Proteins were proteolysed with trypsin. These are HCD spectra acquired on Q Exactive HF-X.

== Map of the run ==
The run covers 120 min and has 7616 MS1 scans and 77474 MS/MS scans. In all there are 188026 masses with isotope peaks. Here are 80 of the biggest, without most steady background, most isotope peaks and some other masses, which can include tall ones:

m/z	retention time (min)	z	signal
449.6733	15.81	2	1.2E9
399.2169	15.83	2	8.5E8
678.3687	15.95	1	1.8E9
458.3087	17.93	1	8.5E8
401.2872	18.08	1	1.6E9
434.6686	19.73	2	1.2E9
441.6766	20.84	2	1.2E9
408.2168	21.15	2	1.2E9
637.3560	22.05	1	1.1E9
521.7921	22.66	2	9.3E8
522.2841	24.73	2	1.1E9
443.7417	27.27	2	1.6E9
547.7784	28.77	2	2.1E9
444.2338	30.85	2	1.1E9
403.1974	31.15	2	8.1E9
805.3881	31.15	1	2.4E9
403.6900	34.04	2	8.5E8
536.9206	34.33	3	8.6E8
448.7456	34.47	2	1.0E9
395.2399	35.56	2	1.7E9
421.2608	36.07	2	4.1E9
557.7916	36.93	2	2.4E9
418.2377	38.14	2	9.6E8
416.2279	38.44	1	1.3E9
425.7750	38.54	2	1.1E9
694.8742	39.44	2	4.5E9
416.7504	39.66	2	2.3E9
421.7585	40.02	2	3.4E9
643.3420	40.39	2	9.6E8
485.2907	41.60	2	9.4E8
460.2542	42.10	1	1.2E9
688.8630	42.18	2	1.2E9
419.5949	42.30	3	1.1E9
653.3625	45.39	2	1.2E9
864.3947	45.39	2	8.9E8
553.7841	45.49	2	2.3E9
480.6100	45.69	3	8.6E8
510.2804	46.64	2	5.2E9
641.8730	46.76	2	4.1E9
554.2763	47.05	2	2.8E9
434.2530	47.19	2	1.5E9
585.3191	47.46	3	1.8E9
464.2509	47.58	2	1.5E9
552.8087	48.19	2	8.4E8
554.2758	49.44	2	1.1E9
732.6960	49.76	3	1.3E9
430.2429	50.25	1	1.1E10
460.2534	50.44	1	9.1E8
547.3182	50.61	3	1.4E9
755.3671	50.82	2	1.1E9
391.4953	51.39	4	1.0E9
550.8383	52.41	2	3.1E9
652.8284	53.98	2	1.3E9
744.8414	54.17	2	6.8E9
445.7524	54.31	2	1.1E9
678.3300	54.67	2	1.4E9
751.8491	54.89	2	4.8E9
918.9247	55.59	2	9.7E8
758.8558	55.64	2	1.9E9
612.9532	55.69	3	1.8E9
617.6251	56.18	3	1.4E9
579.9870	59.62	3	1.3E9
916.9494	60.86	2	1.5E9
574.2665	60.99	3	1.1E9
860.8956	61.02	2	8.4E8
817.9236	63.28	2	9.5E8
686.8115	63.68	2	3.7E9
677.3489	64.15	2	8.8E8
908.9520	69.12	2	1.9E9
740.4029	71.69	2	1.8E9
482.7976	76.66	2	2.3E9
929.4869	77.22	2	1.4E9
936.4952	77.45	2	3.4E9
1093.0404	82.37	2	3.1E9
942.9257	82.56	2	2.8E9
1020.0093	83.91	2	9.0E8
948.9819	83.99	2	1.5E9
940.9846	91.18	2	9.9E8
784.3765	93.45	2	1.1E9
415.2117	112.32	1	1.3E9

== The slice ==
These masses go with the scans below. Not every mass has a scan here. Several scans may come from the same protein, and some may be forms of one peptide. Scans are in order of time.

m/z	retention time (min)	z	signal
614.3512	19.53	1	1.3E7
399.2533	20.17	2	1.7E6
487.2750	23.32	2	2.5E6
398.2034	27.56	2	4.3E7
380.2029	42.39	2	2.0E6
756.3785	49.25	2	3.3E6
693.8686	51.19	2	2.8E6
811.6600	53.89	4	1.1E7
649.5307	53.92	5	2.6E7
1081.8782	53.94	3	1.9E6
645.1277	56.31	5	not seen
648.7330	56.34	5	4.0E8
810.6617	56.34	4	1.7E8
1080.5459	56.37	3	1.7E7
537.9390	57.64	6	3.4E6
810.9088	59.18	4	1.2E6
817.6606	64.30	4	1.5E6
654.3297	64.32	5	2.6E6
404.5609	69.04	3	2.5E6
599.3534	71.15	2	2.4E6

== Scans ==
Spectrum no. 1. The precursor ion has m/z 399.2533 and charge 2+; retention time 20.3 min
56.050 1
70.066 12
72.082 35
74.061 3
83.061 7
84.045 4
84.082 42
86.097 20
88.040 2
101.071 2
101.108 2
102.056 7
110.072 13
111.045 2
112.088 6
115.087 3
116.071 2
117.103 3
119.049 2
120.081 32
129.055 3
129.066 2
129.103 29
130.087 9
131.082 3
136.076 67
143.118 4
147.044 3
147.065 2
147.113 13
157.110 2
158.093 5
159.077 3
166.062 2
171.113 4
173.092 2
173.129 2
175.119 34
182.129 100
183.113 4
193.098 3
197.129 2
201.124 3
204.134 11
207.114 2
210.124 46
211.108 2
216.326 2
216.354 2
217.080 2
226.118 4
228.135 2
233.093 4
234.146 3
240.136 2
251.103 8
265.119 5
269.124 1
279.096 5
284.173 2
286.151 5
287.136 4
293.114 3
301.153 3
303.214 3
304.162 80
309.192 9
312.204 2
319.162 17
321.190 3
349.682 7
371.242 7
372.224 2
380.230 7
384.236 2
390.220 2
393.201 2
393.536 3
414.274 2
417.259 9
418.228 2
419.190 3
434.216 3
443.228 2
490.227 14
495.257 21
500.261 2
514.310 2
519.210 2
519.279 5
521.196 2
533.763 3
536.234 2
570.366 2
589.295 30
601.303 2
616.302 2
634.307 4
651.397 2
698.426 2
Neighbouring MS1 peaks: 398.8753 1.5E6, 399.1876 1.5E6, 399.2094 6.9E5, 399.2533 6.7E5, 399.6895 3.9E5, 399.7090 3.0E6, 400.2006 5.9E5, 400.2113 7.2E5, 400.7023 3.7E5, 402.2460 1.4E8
Match: unknown

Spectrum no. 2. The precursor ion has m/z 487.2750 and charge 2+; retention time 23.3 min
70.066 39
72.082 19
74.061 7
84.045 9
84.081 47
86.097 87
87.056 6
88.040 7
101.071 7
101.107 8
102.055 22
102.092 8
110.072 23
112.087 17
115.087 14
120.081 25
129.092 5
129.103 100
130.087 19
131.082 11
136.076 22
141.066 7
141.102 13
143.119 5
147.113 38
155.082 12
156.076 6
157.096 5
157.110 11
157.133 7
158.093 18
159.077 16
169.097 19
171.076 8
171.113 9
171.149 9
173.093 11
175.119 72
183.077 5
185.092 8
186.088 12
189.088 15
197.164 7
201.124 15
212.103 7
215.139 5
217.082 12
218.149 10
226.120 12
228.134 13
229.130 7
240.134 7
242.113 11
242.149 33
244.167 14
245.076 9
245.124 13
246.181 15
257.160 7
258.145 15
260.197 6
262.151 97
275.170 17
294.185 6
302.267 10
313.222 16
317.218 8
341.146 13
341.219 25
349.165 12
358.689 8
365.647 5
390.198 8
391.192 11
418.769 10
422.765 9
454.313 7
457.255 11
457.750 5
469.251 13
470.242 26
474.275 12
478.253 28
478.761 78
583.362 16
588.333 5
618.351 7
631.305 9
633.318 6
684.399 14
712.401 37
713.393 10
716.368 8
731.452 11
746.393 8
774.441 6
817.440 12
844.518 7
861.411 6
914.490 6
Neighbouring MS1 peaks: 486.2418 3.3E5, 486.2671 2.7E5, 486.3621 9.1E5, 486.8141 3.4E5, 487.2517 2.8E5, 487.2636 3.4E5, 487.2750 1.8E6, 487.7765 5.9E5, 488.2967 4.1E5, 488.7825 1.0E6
Match: RAILEESR (0.99)
Assignments: 84.045 -> E-H2O immonium, 86.097 -> L/I immonium, 102.055 -> E immonium, 112.087 -> R-NH3 immonium, 158.093 -> y1-NH3, 175.119 -> y1, 245.124 -> y2-NH3, 262.151 -> y2, 391.192 -> y3, 454.313 -> b4, 478.761 -> precursor-NH3 2+, 583.362 -> b5, 633.318 -> y5, 684.399 -> a6, 712.401 -> b6, 746.393 -> y6, 817.440 -> y7

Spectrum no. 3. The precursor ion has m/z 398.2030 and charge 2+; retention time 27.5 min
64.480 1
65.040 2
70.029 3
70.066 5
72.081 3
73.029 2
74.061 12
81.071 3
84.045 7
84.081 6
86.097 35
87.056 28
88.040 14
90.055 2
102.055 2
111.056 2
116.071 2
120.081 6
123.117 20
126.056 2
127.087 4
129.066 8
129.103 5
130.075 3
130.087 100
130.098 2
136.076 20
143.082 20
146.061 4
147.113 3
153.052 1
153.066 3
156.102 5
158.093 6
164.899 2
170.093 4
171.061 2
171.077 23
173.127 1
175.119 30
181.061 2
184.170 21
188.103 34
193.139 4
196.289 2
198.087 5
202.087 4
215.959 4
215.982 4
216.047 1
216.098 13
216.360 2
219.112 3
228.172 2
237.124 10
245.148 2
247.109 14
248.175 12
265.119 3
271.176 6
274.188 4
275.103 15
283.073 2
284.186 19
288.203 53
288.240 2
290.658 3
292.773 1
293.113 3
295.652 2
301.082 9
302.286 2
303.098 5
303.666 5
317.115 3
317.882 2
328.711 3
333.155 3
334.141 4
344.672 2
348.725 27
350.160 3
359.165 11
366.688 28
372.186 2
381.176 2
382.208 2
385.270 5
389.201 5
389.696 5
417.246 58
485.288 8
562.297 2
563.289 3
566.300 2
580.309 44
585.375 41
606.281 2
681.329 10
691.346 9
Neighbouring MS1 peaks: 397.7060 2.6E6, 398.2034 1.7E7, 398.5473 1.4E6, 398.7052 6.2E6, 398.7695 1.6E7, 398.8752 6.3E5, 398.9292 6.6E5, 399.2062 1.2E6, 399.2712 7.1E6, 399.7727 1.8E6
Match: none found

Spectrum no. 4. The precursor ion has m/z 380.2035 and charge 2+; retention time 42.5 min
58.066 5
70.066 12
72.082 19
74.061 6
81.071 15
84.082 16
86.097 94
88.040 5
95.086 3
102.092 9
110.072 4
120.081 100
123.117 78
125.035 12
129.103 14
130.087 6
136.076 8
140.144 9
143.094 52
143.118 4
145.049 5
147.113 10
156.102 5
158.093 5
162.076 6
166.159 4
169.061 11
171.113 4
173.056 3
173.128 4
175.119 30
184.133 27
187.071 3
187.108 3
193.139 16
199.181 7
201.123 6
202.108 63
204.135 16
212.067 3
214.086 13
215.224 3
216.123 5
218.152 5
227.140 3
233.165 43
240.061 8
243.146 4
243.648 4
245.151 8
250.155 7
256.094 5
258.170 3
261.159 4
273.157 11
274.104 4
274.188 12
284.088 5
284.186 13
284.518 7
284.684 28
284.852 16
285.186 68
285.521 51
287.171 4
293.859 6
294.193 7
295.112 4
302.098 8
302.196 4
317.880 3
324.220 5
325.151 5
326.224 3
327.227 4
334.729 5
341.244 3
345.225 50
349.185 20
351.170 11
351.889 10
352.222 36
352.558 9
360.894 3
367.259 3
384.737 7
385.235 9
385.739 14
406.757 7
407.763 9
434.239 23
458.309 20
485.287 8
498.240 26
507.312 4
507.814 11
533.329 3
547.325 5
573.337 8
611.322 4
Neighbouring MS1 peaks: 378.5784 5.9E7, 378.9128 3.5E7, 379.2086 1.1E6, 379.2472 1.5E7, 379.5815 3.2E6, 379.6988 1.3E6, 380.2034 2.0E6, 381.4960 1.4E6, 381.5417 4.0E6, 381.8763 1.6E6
Match: unassigned

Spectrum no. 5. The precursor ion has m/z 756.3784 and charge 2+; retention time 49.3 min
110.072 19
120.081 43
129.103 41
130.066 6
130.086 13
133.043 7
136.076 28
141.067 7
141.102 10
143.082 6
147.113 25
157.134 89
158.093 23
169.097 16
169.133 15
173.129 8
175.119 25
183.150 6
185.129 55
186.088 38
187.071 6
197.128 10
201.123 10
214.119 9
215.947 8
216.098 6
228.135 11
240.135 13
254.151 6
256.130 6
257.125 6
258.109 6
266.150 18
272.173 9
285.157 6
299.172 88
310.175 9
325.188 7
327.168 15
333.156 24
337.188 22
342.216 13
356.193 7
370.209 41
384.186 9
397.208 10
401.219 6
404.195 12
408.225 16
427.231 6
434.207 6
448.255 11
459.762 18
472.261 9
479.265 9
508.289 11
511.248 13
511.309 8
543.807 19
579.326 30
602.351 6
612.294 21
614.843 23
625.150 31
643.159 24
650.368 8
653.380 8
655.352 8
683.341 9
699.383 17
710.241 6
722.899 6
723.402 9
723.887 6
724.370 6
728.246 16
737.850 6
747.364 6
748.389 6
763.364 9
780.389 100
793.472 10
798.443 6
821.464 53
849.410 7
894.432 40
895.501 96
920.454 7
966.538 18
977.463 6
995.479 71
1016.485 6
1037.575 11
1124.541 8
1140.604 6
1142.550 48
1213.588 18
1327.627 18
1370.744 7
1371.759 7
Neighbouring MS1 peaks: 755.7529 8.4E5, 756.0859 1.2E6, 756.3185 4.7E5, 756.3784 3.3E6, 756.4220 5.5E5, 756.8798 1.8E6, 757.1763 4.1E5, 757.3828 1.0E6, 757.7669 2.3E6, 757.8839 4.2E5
Match: AINAFTNPATNSYK (0.65); else ALNAFTNPATNSYK (0.30)
The sequence fits with Ile and with Leu.
Assignments, taking the likeliest candidate: 120.081 -> F immonium, 129.103 -> y1-H2O, 130.086 -> y1-NH3, 136.076 -> Y immonium, 141.102 -> internal PA-CO, 147.113 -> y1, 157.134 -> a2, 158.093 -> internal NA-CO, 169.097 -> internal PA, 185.129 -> b2, 186.088 -> internal NA, 216.098 -> internal TN, 228.135 -> internal IN, 299.172 -> b3, 310.175 -> y2, 333.156 -> internal NAF, 342.216 -> a4, 370.209 -> b4, 384.186 -> internal TNPA, 397.208 -> y3, 434.207 -> internal NAFT, 511.248 -> y4, 612.294 -> y5, 683.341 -> y6, 763.364 -> y7-NH3, 780.389 -> y7, 894.432 -> y8, 977.463 -> y9-H2O, 995.479 -> y9, 1124.541 -> y10-H2O, 1142.550 -> y10, 1213.588 -> y11, 1327.627 -> y12

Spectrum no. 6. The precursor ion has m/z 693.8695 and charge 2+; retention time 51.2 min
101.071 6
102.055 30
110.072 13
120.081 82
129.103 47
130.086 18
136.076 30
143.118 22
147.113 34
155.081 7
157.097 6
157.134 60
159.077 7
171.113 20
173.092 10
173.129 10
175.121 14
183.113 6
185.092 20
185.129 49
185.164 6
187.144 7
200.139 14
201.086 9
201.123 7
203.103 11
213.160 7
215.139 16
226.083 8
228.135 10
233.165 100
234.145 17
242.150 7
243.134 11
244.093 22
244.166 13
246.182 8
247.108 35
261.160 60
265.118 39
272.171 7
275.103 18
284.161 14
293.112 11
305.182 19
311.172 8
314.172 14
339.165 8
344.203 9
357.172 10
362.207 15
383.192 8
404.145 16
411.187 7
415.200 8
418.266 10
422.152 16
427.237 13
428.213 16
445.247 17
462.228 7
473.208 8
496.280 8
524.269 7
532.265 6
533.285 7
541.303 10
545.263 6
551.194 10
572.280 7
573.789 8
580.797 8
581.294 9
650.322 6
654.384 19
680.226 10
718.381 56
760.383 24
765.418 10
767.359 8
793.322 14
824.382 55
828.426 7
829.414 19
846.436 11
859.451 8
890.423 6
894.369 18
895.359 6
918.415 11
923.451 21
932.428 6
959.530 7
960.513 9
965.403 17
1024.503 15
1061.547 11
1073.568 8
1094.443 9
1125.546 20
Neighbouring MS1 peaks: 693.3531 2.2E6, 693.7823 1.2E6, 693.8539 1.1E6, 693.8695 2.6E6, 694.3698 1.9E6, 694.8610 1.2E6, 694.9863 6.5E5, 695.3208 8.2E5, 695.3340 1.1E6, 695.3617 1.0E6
Match: ALENIQPM[+15.9949]VEVK (0.99)
Assignments: 101.071 -> Q immonium, 102.055 -> E immonium, 129.103 -> y1-H2O, 130.086 -> y1-NH3, 147.113 -> y1, 157.134 -> a2, 185.129 -> b2, 246.182 -> y2, 314.172 -> b3, 411.187 -> b4-NH3, 428.213 -> b4, 473.208 -> internal PM[+15.9949]VE, 524.269 -> b5-NH3, 541.303 -> b5, 572.280 -> internal PM[+15.9949]VEV, 654.384 -> y6-CH4SO, 718.381 -> y6, 828.426 -> y7-H2O, 829.414 -> y7-NH3, 846.436 -> y7, 959.530 -> y8, 1073.568 -> y9
Likely interfering peptide: FLTTVGSM[+15.9949]DIASK/2 at m/z 693.35, with 234.145 -> y2, 261.160 -> b2, 305.182 -> y3, 362.207 -> b3, 418.266 -> y4, 767.359 -> y7, 824.382 -> y8, 923.451 -> y9, 1024.503 -> y10, 1125.546 -> y11

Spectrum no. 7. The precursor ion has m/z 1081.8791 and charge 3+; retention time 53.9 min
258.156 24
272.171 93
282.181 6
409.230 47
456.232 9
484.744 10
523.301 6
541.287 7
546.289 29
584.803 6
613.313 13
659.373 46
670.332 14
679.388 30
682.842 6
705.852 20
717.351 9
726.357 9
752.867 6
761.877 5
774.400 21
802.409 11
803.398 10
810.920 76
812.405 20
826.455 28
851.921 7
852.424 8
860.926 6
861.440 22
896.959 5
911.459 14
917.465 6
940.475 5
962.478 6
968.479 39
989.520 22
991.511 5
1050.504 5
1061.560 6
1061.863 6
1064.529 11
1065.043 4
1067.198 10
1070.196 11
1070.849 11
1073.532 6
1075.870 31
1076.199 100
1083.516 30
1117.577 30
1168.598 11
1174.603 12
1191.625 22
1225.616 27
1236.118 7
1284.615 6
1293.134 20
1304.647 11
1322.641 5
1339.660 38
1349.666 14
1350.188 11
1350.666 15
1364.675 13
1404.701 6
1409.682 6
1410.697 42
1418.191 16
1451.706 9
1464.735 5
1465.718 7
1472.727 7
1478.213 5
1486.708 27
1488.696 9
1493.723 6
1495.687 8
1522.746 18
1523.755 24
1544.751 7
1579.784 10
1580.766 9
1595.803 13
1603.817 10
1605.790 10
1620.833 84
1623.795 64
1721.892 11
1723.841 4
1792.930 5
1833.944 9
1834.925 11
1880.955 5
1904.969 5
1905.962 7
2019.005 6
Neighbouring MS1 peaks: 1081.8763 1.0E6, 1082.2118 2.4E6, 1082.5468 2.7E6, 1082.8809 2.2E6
Match: RTPPAGVFYQGW[+3.9949]SATPIANGSLGHDIHHPR (0.90)
Assignments: 258.156 -> b2, 272.171 -> y2, 282.181 -> internal PIA, 409.230 -> y3, 456.232 -> y7 2+, 484.744 -> y8 2+, 523.301 -> b5, 541.287 -> y9 2+, 546.289 -> y4, 584.803 -> y10 2+, 613.313 -> y11 2+, 659.373 -> y5, 670.332 -> y12 2+, 679.388 -> b7, 682.842 -> b12 2+, 705.852 -> y13 2+, 717.351 -> b13-H2O 2+, 726.357 -> b13 2+, 752.867 -> b14-H2O 2+, 761.877 -> b14 2+, 774.400 -> y6, 802.409 -> y15-NH3 2+, 803.398 -> b15-H2O 2+, 810.920 -> y15 2+, 812.405 -> b15 2+, 826.455 -> b8, 851.921 -> b16-H2O 2+, 852.424 -> b16-H2O 2+ 13C, 860.926 -> b16 2+, 861.440 -> y16 2+, 896.959 -> y17 2+, 911.459 -> y7, 917.465 -> b17 2+, 940.475 -> y18 2+, 968.479 -> y8, 989.520 -> b9, 1064.529 -> y9-NH3, 1075.870 -> precursor-H2O 3+, 1076.199 -> precursor-NH3 3+, 1117.577 -> b10, 1168.598 -> y10, 1174.603 -> b11, 1225.616 -> y11, 1284.615 -> b25-NH3 2+, 1293.134 -> b25 2+, 1322.641 -> y12-NH3, 1339.660 -> y12, 1349.666 -> b26 2+, 1364.675 -> b12, 1409.682 -> b27-NH3 2+, 1410.697 -> y13, 1418.191 -> b27 2+, 1451.706 -> b13, 1478.213 -> b28-NH3 2+, 1493.723 -> y28 2+, 1522.746 -> b14, 1523.755 -> b14 13C, 1595.803 -> a15, 1603.817 -> y15-NH3, 1605.790 -> b15-H2O, 1620.833 -> y15, 1623.795 -> b15, 1721.892 -> y16, 1792.930 -> y17, 1833.944 -> b17, 1904.969 -> b18, 1905.962 -> b18 13C, 2019.005 -> b19

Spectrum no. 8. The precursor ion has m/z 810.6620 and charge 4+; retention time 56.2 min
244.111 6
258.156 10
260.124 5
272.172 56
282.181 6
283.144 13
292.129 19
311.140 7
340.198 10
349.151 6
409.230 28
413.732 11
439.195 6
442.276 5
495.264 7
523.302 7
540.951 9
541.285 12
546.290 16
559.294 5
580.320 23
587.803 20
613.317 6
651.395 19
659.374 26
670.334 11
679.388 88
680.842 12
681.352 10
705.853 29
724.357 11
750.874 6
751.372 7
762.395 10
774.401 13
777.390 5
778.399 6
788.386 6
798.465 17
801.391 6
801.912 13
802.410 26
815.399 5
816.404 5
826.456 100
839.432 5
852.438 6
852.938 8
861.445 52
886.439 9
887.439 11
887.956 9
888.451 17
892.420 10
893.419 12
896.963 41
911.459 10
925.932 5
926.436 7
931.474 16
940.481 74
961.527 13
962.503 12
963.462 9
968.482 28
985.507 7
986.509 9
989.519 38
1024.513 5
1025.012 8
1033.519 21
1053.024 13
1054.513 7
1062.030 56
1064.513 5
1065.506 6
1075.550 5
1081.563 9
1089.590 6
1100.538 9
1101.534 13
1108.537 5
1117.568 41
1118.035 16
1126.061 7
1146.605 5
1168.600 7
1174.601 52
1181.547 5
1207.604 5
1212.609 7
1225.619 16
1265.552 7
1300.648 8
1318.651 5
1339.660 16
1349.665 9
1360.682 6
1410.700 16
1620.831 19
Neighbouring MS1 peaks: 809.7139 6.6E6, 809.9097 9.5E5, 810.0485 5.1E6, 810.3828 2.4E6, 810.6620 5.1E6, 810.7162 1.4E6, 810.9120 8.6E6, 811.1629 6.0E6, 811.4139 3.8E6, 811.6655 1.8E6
Relative to scan 7, the neutral mass is about 4.00 Da lighter. Recurring here: scan 7's y12, y12 2+, y13, y13 2+, y15, y16 2+, y17 2+ and y18 2+. Moved by the same mass, divided by the ion's charge: scan 7's b12 to 1360.682, b12 2+ to 680.842, b13 2+ to 724.357.
Match: RTPPAGVFYQGWSATPIANGSLGHDIHHPR (0.99)
Assignments: 258.156 -> b2, 260.124 -> internal SAT, 272.172 -> y2, 282.181 -> internal PIA, 283.144 -> internal FY-CO, 292.129 -> internal YQ, 311.140 -> internal FY, 340.198 -> b7 2+, 349.151 -> internal YQG, 409.230 -> y3, 413.732 -> b8 2+, 439.195 -> internal FYQ, 495.264 -> b9 2+, 523.302 -> b5, 540.951 -> y15 3+, 541.285 -> y9 2+, 546.290 -> y4, 559.294 -> b10 2+, 580.320 -> b6, 587.803 -> b11 2+, 613.317 -> y11 2+, 651.395 -> a7, 659.374 -> y5, 670.334 -> y12 2+, 679.388 -> b7, 680.842 -> b12 2+, 705.853 -> y13 2+, 724.357 -> b13 2+, 750.874 -> b14-H2O 2+, 751.372 -> b14-NH3 2+, 762.395 -> y14 2+, 774.401 -> y6, 798.465 -> a8, 801.391 -> b15-H2O 2+, 801.912 -> y15-H2O 2+, 802.410 -> y15-NH3 2+, 826.456 -> b8, 852.438 -> y16-H2O 2+, 852.938 -> y16-NH3 2+, 861.445 -> y16 2+, 887.439 -> y24 3+, 887.956 -> y17-H2O 2+, 888.451 -> y17-NH3 2+, 896.963 -> y17 2+, 911.459 -> y7, 931.474 -> y18-H2O 2+, 940.481 -> y18 2+, 961.527 -> a9, 968.482 -> y8, 989.519 -> b9, 1024.513 -> y19-H2O 2+, 1025.012 -> y19-NH3 2+, 1033.519 -> y19 2+, 1053.024 -> y20-H2O 2+, 1062.030 -> y20 2+, 1081.563 -> y9, 1089.590 -> a10, 1117.568 -> b10, 1126.061 -> y21 2+, 1146.605 -> a11, 1168.600 -> y10, 1174.601 -> b11, 1225.619 -> y11, 1339.660 -> y12, 1360.682 -> b12, 1410.700 -> y13, 1620.831 -> y15
Likely interfering peptide: VNSGRDSVAVDFDTADSTM[+15.9949]GPLR/3 at m/z 809.38, with 442.276 -> y4, 777.390 -> y7, 815.399 -> b8, 886.439 -> b9, 892.420 -> y8, 963.462 -> y9, 985.507 -> b10, 1100.538 -> b11

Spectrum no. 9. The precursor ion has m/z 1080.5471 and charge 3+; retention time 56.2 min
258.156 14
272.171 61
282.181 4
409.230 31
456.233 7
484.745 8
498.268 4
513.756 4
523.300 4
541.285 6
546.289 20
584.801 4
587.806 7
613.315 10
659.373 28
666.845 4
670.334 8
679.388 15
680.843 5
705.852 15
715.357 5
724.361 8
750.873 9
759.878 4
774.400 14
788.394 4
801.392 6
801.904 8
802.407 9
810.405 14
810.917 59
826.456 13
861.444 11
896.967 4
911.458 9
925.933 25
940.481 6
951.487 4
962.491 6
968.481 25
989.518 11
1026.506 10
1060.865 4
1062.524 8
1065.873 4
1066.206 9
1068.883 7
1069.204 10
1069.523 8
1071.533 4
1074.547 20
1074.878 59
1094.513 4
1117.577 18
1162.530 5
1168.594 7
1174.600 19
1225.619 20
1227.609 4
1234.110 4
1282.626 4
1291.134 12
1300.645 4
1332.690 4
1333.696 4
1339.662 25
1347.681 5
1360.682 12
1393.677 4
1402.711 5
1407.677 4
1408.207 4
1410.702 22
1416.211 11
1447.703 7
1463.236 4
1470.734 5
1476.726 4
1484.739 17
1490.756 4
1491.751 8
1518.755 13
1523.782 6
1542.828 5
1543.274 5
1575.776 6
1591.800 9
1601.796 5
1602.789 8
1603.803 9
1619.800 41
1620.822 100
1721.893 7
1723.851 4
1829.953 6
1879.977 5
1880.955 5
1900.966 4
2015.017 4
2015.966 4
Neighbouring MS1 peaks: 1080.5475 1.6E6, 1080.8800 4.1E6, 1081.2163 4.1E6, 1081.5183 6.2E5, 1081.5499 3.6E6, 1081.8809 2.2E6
The same neutral mass as scan 8, in a different charge state and at about the same time. The peaks in common include scan 8's y12, y12 2+, y13, y13 2+, y15, y16 2+, y17 2+ and y18 2+.
Match: RTPPAGVFYQGWSATPIANGSLGHDIHHPR (0.99)
Assignments: 258.156 -> b2, 272.171 -> y2, 282.181 -> internal PIA, 409.230 -> y3, 456.233 -> y7 2+, 484.745 -> y8 2+, 523.300 -> b5, 541.285 -> y9 2+, 546.289 -> y4, 584.801 -> y10 2+, 587.806 -> b11 2+, 613.315 -> y11 2+, 659.373 -> y5, 670.334 -> y12 2+, 679.388 -> b7, 680.843 -> b12 2+, 705.852 -> y13 2+, 715.357 -> b13-H2O 2+, 724.361 -> b13 2+, 750.873 -> b14-H2O 2+, 759.878 -> b14 2+, 774.400 -> y6, 801.392 -> b15-H2O 2+, 802.407 -> y15-NH3 2+, 810.405 -> b15 2+, 810.917 -> y15 2+, 826.456 -> b8, 861.444 -> y16 2+, 896.967 -> y17 2+, 911.458 -> y7, 940.481 -> y18 2+, 968.481 -> y8, 989.518 -> b9, 1071.533 -> b21-NH3 2+, 1074.547 -> precursor-H2O 3+, 1074.878 -> precursor-NH3 3+, 1117.577 -> b10, 1168.594 -> y10, 1174.600 -> b11, 1225.619 -> y11, 1282.626 -> b25-NH3 2+, 1291.134 -> b25 2+, 1332.690 -> a12, 1333.696 -> a12 13C, 1339.662 -> y12, 1347.681 -> b26 2+, 1360.682 -> b12, 1393.677 -> y13-NH3, 1407.677 -> b27-NH3 2+, 1410.702 -> y13, 1416.211 -> b27 2+, 1447.703 -> b13, 1484.739 -> b28 2+, 1490.756 -> a14, 1491.751 -> y28 2+, 1518.755 -> b14, 1523.782 -> y14, 1591.800 -> a15, 1601.796 -> b15-H2O, 1602.789 -> b15-H2O 13C, 1603.803 -> y15-NH3, 1619.800 -> b15, 1620.822 -> y15, 1721.893 -> y16, 1829.953 -> b17, 1900.966 -> b18, 2015.017 -> b19

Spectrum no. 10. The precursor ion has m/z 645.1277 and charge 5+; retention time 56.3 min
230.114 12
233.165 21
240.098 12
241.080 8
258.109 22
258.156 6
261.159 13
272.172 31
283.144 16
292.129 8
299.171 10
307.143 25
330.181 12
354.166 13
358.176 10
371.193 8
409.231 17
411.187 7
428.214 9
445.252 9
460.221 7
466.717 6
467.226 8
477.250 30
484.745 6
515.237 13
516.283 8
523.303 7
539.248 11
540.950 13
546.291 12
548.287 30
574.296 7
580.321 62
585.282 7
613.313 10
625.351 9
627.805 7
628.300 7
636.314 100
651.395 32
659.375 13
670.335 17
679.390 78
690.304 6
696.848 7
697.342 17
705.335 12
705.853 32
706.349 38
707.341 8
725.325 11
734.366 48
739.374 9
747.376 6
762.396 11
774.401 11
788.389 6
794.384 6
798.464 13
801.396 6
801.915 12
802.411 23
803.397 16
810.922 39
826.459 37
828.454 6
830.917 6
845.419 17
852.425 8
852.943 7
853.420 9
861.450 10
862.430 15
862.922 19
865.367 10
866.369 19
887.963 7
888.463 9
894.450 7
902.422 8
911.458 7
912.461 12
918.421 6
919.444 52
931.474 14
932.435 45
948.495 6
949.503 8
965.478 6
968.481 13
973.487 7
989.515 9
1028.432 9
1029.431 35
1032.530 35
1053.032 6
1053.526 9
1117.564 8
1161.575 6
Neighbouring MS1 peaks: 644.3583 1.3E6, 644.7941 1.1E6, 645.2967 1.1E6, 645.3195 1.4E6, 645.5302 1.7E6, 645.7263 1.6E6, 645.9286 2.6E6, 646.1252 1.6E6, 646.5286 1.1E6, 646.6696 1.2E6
Compared with scan 8, the neutral mass is about 18.02 Da lighter. Recurring here: scan 8's y6, y7, y8, y11 2+, y12 2+, y13 2+, y14 2+ and y15 3+. Moved by the same mass, divided by the ion's charge: that scan's y17 2+ to 887.963, y18 2+ to 931.474, y20 2+ to 1053.032.
Match: RTPPAGVFYQGWSAT[-18.0106]PIANGSLGHDIHHPR (0.80)
Assignments: 258.156 -> b2, 272.172 -> y2, 299.171 -> internal IAN, 409.231 -> y3, 467.226 -> internal GVFY, 484.745 -> y8 2+, 523.303 -> b5, 540.950 -> y15 3+, 546.291 -> y4, 580.321 -> b6, 613.313 -> y11 2+, 651.395 -> a7, 659.375 -> y5, 670.335 -> y12 2+, 679.390 -> b7, 696.848 -> y13-H2O 2+, 697.342 -> y13-NH3 2+, 705.853 -> y13 2+, 706.349 -> y13 2+ 13C, 762.396 -> y14 2+, 774.401 -> y6, 798.464 -> a8, 801.396 -> b15 2+, 801.915 -> y15-H2O 2+, 802.411 -> y15-NH3 2+, 810.922 -> y15 2+, 826.459 -> b8, 887.963 -> y17 2+, 888.463 -> y17 2+ 13C, 911.458 -> y7, 931.474 -> y18 2+, 968.481 -> y8, 989.515 -> b9, 1053.032 -> y20 2+, 1053.526 -> y20 2+ 13C

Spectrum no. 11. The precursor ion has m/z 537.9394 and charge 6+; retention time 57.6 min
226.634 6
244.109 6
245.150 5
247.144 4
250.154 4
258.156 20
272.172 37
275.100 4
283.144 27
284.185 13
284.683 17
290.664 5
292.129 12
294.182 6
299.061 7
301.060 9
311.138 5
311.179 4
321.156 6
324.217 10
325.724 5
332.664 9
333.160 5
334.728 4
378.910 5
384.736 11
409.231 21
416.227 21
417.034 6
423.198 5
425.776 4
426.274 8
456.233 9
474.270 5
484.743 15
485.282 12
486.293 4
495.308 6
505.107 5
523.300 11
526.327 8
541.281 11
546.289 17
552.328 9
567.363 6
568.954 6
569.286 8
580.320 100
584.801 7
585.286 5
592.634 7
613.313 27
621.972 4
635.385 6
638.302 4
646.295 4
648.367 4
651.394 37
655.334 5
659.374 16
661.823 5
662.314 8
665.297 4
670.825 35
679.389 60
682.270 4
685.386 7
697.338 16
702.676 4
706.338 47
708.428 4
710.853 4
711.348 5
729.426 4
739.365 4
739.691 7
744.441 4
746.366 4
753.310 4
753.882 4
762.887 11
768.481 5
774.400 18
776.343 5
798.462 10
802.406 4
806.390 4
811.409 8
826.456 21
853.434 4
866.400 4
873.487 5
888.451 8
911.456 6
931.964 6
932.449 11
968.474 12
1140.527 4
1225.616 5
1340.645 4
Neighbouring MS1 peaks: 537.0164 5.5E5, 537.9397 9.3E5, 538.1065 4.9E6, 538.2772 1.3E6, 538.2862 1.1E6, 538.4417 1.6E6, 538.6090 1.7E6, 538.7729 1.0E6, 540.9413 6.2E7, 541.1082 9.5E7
Relative to scan 8, this peptide measures about 17.03 Da lighter. The peaks in common include scan 8's y4, y5, y6, y7, y8, y9 2+, y11 and y11 2+. Moved by the same mass, divided by the ion's charge: scan 8's y12 2+ to 661.823, y13 2+ to 697.338, y14 2+ to 753.882, y17 2+ to 888.451, y18 2+ to 931.964.
Match: RTPPAGVFYQGWSATPIAN[-17.0265]GSLGHDIHHPR (0.75)
Assignments: 226.634 -> b4 2+, 244.109 -> internal GW, 247.144 -> internal VF, 258.156 -> b2, 272.172 -> y2, 283.144 -> internal FY-CO, 290.664 -> b6 2+, 292.129 -> internal YQ, 311.138 -> internal FY, 409.231 -> y3, 423.198 -> internal LGHD, 456.233 -> y7 2+, 484.743 -> y8 2+, 523.300 -> b5, 541.281 -> y9 2+, 546.289 -> y4, 552.328 -> a6, 568.954 -> y16 3+, 569.286 -> y16 3+ 13C, 580.320 -> b6, 584.801 -> y10 2+, 592.634 -> y17 3+, 613.313 -> y11 2+, 651.394 -> a7, 659.374 -> y5, 661.823 -> y12 2+, 679.389 -> b7, 697.338 -> y13 2+, 702.676 -> y20 3+, 753.882 -> y14 2+, 774.400 -> y6, 798.462 -> a8, 802.406 -> y15 2+, 826.456 -> b8, 888.451 -> y17 2+, 911.456 -> y7, 931.964 -> y18 2+, 968.474 -> y8, 1225.616 -> y11

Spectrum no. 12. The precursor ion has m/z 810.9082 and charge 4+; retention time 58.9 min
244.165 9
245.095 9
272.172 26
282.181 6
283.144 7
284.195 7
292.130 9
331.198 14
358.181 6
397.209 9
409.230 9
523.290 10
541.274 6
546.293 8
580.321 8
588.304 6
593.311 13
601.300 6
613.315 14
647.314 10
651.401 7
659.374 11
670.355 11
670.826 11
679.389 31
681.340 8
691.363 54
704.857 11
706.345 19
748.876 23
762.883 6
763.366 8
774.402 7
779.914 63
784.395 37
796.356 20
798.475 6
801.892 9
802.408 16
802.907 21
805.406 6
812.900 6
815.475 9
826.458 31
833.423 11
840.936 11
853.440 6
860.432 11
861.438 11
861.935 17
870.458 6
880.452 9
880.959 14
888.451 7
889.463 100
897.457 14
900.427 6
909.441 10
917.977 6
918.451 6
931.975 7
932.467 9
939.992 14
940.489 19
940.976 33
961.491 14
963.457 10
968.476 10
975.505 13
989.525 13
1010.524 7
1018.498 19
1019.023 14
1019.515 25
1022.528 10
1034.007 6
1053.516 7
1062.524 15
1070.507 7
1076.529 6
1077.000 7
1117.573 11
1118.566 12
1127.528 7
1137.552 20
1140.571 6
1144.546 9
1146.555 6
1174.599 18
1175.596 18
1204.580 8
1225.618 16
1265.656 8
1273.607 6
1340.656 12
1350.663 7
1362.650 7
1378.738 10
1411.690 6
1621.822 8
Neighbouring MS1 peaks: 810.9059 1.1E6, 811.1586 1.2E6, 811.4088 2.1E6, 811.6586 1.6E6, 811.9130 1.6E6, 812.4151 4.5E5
Against scan 9, this peptide measures about 0.98 Da heavier. The peaks in common include that scan's y2, y3, y4, y5, y6, y8, y11 and y11 2+. Moved by the same mass, divided by the ion's charge: scan 9's y12 to 1340.656, y12 2+ to 670.826, y13 to 1411.690, y13 2+ to 706.345, y15 to 1621.822.
Match: RTPPAGVFYQGWSATPIAN[+0.9840]GSLGHDIHHPR (0.99)
Assignments: 272.172 -> y2, 282.181 -> internal PIA, 397.209 -> internal PIAN[+0.9840], 409.230 -> y3, 541.274 -> y15 3+, 546.293 -> y4, 580.321 -> b6, 613.315 -> y11 2+, 659.374 -> y5, 670.826 -> y12 2+, 679.389 -> b7, 706.345 -> y13 2+, 762.883 -> y14 2+, 774.402 -> y6, 801.892 -> b15-NH3 2+, 802.408 -> y15-H2O 2+, 802.907 -> y15-NH3 2+, 826.458 -> b8, 861.935 -> y16 2+, 888.451 -> y17-H2O 2+, 897.457 -> y17 2+, 931.975 -> y18-H2O 2+, 932.467 -> y18-NH3 2+, 940.976 -> y18 2+, 968.476 -> y8, 989.525 -> b9, 1034.007 -> y19 2+, 1053.516 -> y20-H2O 2+, 1062.524 -> y20 2+, 1117.573 -> b10, 1174.599 -> b11, 1175.596 -> b11 13C, 1225.618 -> y11, 1340.656 -> y12, 1350.663 -> y25-H2O 2+, 1411.690 -> y13, 1621.822 -> y15

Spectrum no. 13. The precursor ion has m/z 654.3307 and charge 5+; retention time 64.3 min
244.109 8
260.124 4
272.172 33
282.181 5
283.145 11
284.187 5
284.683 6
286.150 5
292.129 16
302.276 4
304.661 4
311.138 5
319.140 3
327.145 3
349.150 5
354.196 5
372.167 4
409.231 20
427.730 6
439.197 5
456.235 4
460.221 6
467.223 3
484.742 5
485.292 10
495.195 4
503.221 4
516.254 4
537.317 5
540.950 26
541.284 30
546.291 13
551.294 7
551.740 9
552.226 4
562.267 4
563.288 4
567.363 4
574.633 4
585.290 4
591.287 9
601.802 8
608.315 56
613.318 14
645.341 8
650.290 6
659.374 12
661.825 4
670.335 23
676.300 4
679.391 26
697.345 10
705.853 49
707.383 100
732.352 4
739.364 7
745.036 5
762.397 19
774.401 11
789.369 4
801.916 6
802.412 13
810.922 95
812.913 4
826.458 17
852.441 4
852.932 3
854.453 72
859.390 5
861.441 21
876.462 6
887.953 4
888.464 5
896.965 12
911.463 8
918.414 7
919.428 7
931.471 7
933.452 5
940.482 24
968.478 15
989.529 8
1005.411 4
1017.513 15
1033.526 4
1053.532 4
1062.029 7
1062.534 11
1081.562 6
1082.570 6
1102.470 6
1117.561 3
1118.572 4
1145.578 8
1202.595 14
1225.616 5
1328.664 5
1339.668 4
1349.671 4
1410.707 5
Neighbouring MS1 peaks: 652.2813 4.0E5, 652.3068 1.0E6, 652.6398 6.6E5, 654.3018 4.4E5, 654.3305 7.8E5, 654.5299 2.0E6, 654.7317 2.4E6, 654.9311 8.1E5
Against scan 9, the neutral mass is about 28.00 Da heavier. The peaks in common include scan 9's y12, y12 2+, y13, y13 2+, y15 2+, y16 2+, y17 2+ and y18 2+. Moved by the same mass: scan 9's b2 to 286.150, b5 to 551.294, b7 to 707.383, b8 to 854.453, b9 to 1017.513.
Match: [+27.9949]-RTPPAGVFYQGWSATPIANGSLGHDIHHPR (0.85)
Assignments: 244.109 -> internal GW, 260.124 -> internal SAT, 272.172 -> y2, 282.181 -> internal PIA, 283.145 -> internal FY-CO, 286.150 -> b2, 292.129 -> internal YQ, 304.661 -> b6 2+, 311.138 -> internal FY, 349.150 -> internal YQG, 354.196 -> b7 2+, 372.167 -> internal QGW, 409.231 -> y3, 427.730 -> b8 2+, 439.197 -> internal FYQ, 456.235 -> y7 2+, 484.742 -> y8 2+, 540.950 -> y15 3+, 541.284 -> y9 2+, 546.291 -> y4, 551.294 -> b5, 574.633 -> y16 3+, 591.287 -> b6-NH3, 601.802 -> b11 2+, 608.315 -> b6, 613.318 -> y11 2+, 659.374 -> y5, 661.825 -> y12-NH3 2+, 670.335 -> y12 2+, 679.391 -> a7, 697.345 -> y13-NH3 2+, 705.853 -> y13 2+, 707.383 -> b7, 762.397 -> y14 2+, 774.401 -> y6, 801.916 -> y15-H2O 2+, 802.412 -> y15-NH3 2+, 810.922 -> y15 2+, 826.458 -> a8, 852.441 -> y16-H2O 2+, 852.932 -> y16-NH3 2+, 854.453 -> b8, 861.441 -> y16 2+, 887.953 -> y17-H2O 2+, 896.965 -> y17 2+, 911.463 -> y7, 931.471 -> y18-H2O 2+, 940.482 -> y18 2+, 968.478 -> y8, 1017.513 -> b9, 1033.526 -> y19 2+, 1062.029 -> y20 2+, 1062.534 -> y20 2+ 13C, 1081.562 -> y9, 1082.570 -> y9 13C, 1145.578 -> b10, 1202.595 -> b11, 1225.616 -> y11, 1339.668 -> y12, 1410.707 -> y13

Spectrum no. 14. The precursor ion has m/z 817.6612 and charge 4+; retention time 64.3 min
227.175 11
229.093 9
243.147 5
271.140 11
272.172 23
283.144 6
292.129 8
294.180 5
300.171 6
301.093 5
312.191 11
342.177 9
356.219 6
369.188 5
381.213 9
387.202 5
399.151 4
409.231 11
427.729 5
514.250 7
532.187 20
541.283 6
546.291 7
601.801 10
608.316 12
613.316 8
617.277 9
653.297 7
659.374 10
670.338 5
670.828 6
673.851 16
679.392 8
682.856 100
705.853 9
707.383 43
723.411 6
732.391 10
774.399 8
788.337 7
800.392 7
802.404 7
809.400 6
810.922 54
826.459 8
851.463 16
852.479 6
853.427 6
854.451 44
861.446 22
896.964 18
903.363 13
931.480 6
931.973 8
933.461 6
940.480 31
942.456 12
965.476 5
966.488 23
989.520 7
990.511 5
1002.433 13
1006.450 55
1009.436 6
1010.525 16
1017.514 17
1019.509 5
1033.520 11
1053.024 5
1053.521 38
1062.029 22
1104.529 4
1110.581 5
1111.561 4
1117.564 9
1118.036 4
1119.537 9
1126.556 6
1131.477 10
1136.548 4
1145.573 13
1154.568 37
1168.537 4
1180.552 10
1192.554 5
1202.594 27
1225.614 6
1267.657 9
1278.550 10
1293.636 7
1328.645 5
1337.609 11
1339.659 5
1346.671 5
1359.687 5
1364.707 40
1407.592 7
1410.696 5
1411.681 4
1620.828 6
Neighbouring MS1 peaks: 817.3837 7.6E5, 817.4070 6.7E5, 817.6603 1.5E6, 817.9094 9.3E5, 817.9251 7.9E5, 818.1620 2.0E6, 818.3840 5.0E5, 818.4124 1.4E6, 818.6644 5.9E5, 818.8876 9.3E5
Match: [+27.9949]-RTPPAGVFYQGWSATPIANGSLGHDIHHPR (0.40); else RT[+27.9949]PPAGVFYQGWSATPIANGSLGHDIHHPR (0.05)
These differ only in where the modification sits.
Assignments, taking the likeliest candidate: 272.172 -> y2, 292.129 -> internal YQ, 294.180 -> internal TPI-H2O, 312.191 -> internal TPI, 409.231 -> y3, 427.729 -> b8 2+, 541.283 -> y9 2+, 546.291 -> y4, 601.801 -> b11 2+, 608.316 -> b6, 613.316 -> y11 2+, 659.374 -> y5, 670.338 -> y12 2+, 679.392 -> a7, 705.853 -> y13 2+, 707.383 -> b7, 774.399 -> y6, 802.404 -> y15-NH3 2+, 810.922 -> y15 2+, 826.459 -> a8, 854.451 -> b8, 861.446 -> y16 2+, 896.964 -> y17 2+, 931.480 -> y18-H2O 2+, 931.973 -> y18-NH3 2+, 940.480 -> y18 2+, 989.520 -> a9, 1017.514 -> b9, 1033.520 -> y19 2+, 1053.024 -> y20-H2O 2+, 1053.521 -> y20-NH3 2+, 1062.029 -> y20 2+, 1145.573 -> b10, 1202.594 -> b11, 1225.614 -> y11, 1339.659 -> y12, 1410.696 -> y13, 1620.828 -> y15

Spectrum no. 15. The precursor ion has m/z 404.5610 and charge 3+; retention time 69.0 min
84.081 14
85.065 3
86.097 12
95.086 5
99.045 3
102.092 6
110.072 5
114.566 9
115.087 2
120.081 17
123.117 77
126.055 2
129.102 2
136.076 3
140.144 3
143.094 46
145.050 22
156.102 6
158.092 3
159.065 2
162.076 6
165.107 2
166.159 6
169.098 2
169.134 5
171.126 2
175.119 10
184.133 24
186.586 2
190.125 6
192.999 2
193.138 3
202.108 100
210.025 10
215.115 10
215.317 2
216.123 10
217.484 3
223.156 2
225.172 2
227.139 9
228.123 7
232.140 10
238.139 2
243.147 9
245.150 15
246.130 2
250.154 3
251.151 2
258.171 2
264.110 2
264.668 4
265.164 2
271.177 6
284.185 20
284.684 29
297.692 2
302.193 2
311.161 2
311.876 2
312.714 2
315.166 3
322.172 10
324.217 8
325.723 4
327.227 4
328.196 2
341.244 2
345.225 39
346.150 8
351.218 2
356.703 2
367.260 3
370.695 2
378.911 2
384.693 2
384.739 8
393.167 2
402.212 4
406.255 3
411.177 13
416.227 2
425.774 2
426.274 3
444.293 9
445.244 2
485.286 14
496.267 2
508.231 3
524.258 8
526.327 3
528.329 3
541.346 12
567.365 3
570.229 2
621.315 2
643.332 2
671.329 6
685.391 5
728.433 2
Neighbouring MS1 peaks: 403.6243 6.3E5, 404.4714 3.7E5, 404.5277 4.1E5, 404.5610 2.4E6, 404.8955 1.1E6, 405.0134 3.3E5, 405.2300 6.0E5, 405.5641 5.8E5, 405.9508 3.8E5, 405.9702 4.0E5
Match: SWHIFPVLGR (0.99)
Assignments: 86.097 -> L/I immonium, 110.072 -> H immonium, 120.081 -> F immonium, 158.092 -> y1-NH3, 175.119 -> y1, 215.115 -> y2-NH3, 232.140 -> y2, 271.177 -> y5 2+, 328.196 -> y3-NH3, 345.225 -> y3, 384.693 -> b6 2+, 393.167 -> b3-H2O, 411.177 -> b3, 444.293 -> y4, 496.267 -> a4, 524.258 -> b4, 541.346 -> y5, 643.332 -> a5, 671.329 -> b5

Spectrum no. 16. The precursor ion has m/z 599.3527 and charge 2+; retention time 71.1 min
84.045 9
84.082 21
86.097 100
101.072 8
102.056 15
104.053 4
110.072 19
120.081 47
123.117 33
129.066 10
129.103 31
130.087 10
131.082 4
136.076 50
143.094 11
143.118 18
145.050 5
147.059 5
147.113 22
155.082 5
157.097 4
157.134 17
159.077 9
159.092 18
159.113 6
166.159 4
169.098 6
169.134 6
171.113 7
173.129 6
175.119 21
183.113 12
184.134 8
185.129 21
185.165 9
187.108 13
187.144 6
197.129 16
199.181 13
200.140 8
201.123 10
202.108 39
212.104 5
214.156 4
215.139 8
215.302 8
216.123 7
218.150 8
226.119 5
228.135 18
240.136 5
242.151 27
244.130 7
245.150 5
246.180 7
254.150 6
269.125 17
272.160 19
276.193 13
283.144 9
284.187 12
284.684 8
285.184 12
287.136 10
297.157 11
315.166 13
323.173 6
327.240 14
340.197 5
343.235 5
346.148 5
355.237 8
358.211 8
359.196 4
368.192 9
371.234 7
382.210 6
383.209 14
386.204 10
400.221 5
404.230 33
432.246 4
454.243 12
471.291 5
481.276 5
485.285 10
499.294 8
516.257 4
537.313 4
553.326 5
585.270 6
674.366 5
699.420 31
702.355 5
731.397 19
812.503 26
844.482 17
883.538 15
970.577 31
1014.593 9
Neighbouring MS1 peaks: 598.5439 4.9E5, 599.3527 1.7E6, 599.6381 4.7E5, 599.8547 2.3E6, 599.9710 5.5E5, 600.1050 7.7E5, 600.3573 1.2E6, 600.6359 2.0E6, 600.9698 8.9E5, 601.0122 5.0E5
Match: AGVSALVPVWAK (0.99)
Assignments: 84.082 -> K-NH3 immonium, 86.097 -> L/I immonium, 101.072 -> a2, 129.066 -> b2, 129.103 -> y1-H2O, 130.087 -> y1-NH3, 147.113 -> y1, 159.092 -> W immonium, 200.140 -> a3, 201.123 -> y2-NH3, 218.150 -> y2, 226.119 -> internal GVS-H2O, 228.135 -> b3, 244.130 -> internal GVS, 254.150 -> internal SAL-H2O, 272.160 -> internal SAL, 297.157 -> b4-H2O, 315.166 -> b4, 358.211 -> a5, 368.192 -> b5-H2O, 383.209 -> internal PVW, 386.204 -> b5, 404.230 -> y3, 454.243 -> internal PVWA, 471.291 -> a6, 481.276 -> b6-H2O, 485.285 -> y4-H2O, 499.294 -> b6, 699.420 -> y6, 812.503 -> y7, 883.538 -> y8, 970.577 -> y9

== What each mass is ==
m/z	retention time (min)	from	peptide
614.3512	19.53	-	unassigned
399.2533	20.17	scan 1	unassigned
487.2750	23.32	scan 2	RAILEESR
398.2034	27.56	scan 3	unassigned
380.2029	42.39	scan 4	unassigned
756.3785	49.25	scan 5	AINAFTNPATNSYK (I or L uncertain)
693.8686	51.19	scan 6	ALENIQPM[+15.9949]VEVK
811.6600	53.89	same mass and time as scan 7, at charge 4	RTPPAGVFYQGW[+3.9949]SATPIANGSLGHDIHHPR
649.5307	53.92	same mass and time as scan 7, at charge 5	RTPPAGVFYQGW[+3.9949]SATPIANGSLGHDIHHPR
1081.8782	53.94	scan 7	RTPPAGVFYQGW[+3.9949]SATPIANGSLGHDIHHPR
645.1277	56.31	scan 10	RTPPAGVFYQGWSAT[-18.0106]PIANGSLGHDIHHPR (uncertain)
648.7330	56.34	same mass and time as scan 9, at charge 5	RTPPAGVFYQGWSATPIANGSLGHDIHHPR
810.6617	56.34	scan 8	RTPPAGVFYQGWSATPIANGSLGHDIHHPR
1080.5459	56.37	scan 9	RTPPAGVFYQGWSATPIANGSLGHDIHHPR
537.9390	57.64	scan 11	RTPPAGVFYQGWSATPIAN[-17.0265]GSLGHDIHHPR (uncertain)
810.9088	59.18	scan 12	RTPPAGVFYQGWSATPIAN[+0.9840]GSLGHDIHHPR
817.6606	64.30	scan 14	[+27.9949]-RTPPAGVFYQGWSATPIANGSLGHDIHHPR (only a guess)
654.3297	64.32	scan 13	[+27.9949]-RTPPAGVFYQGWSATPIANGSLGHDIHHPR
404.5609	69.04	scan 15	SWHIFPVLGR
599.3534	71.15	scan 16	AGVSALVPVWAK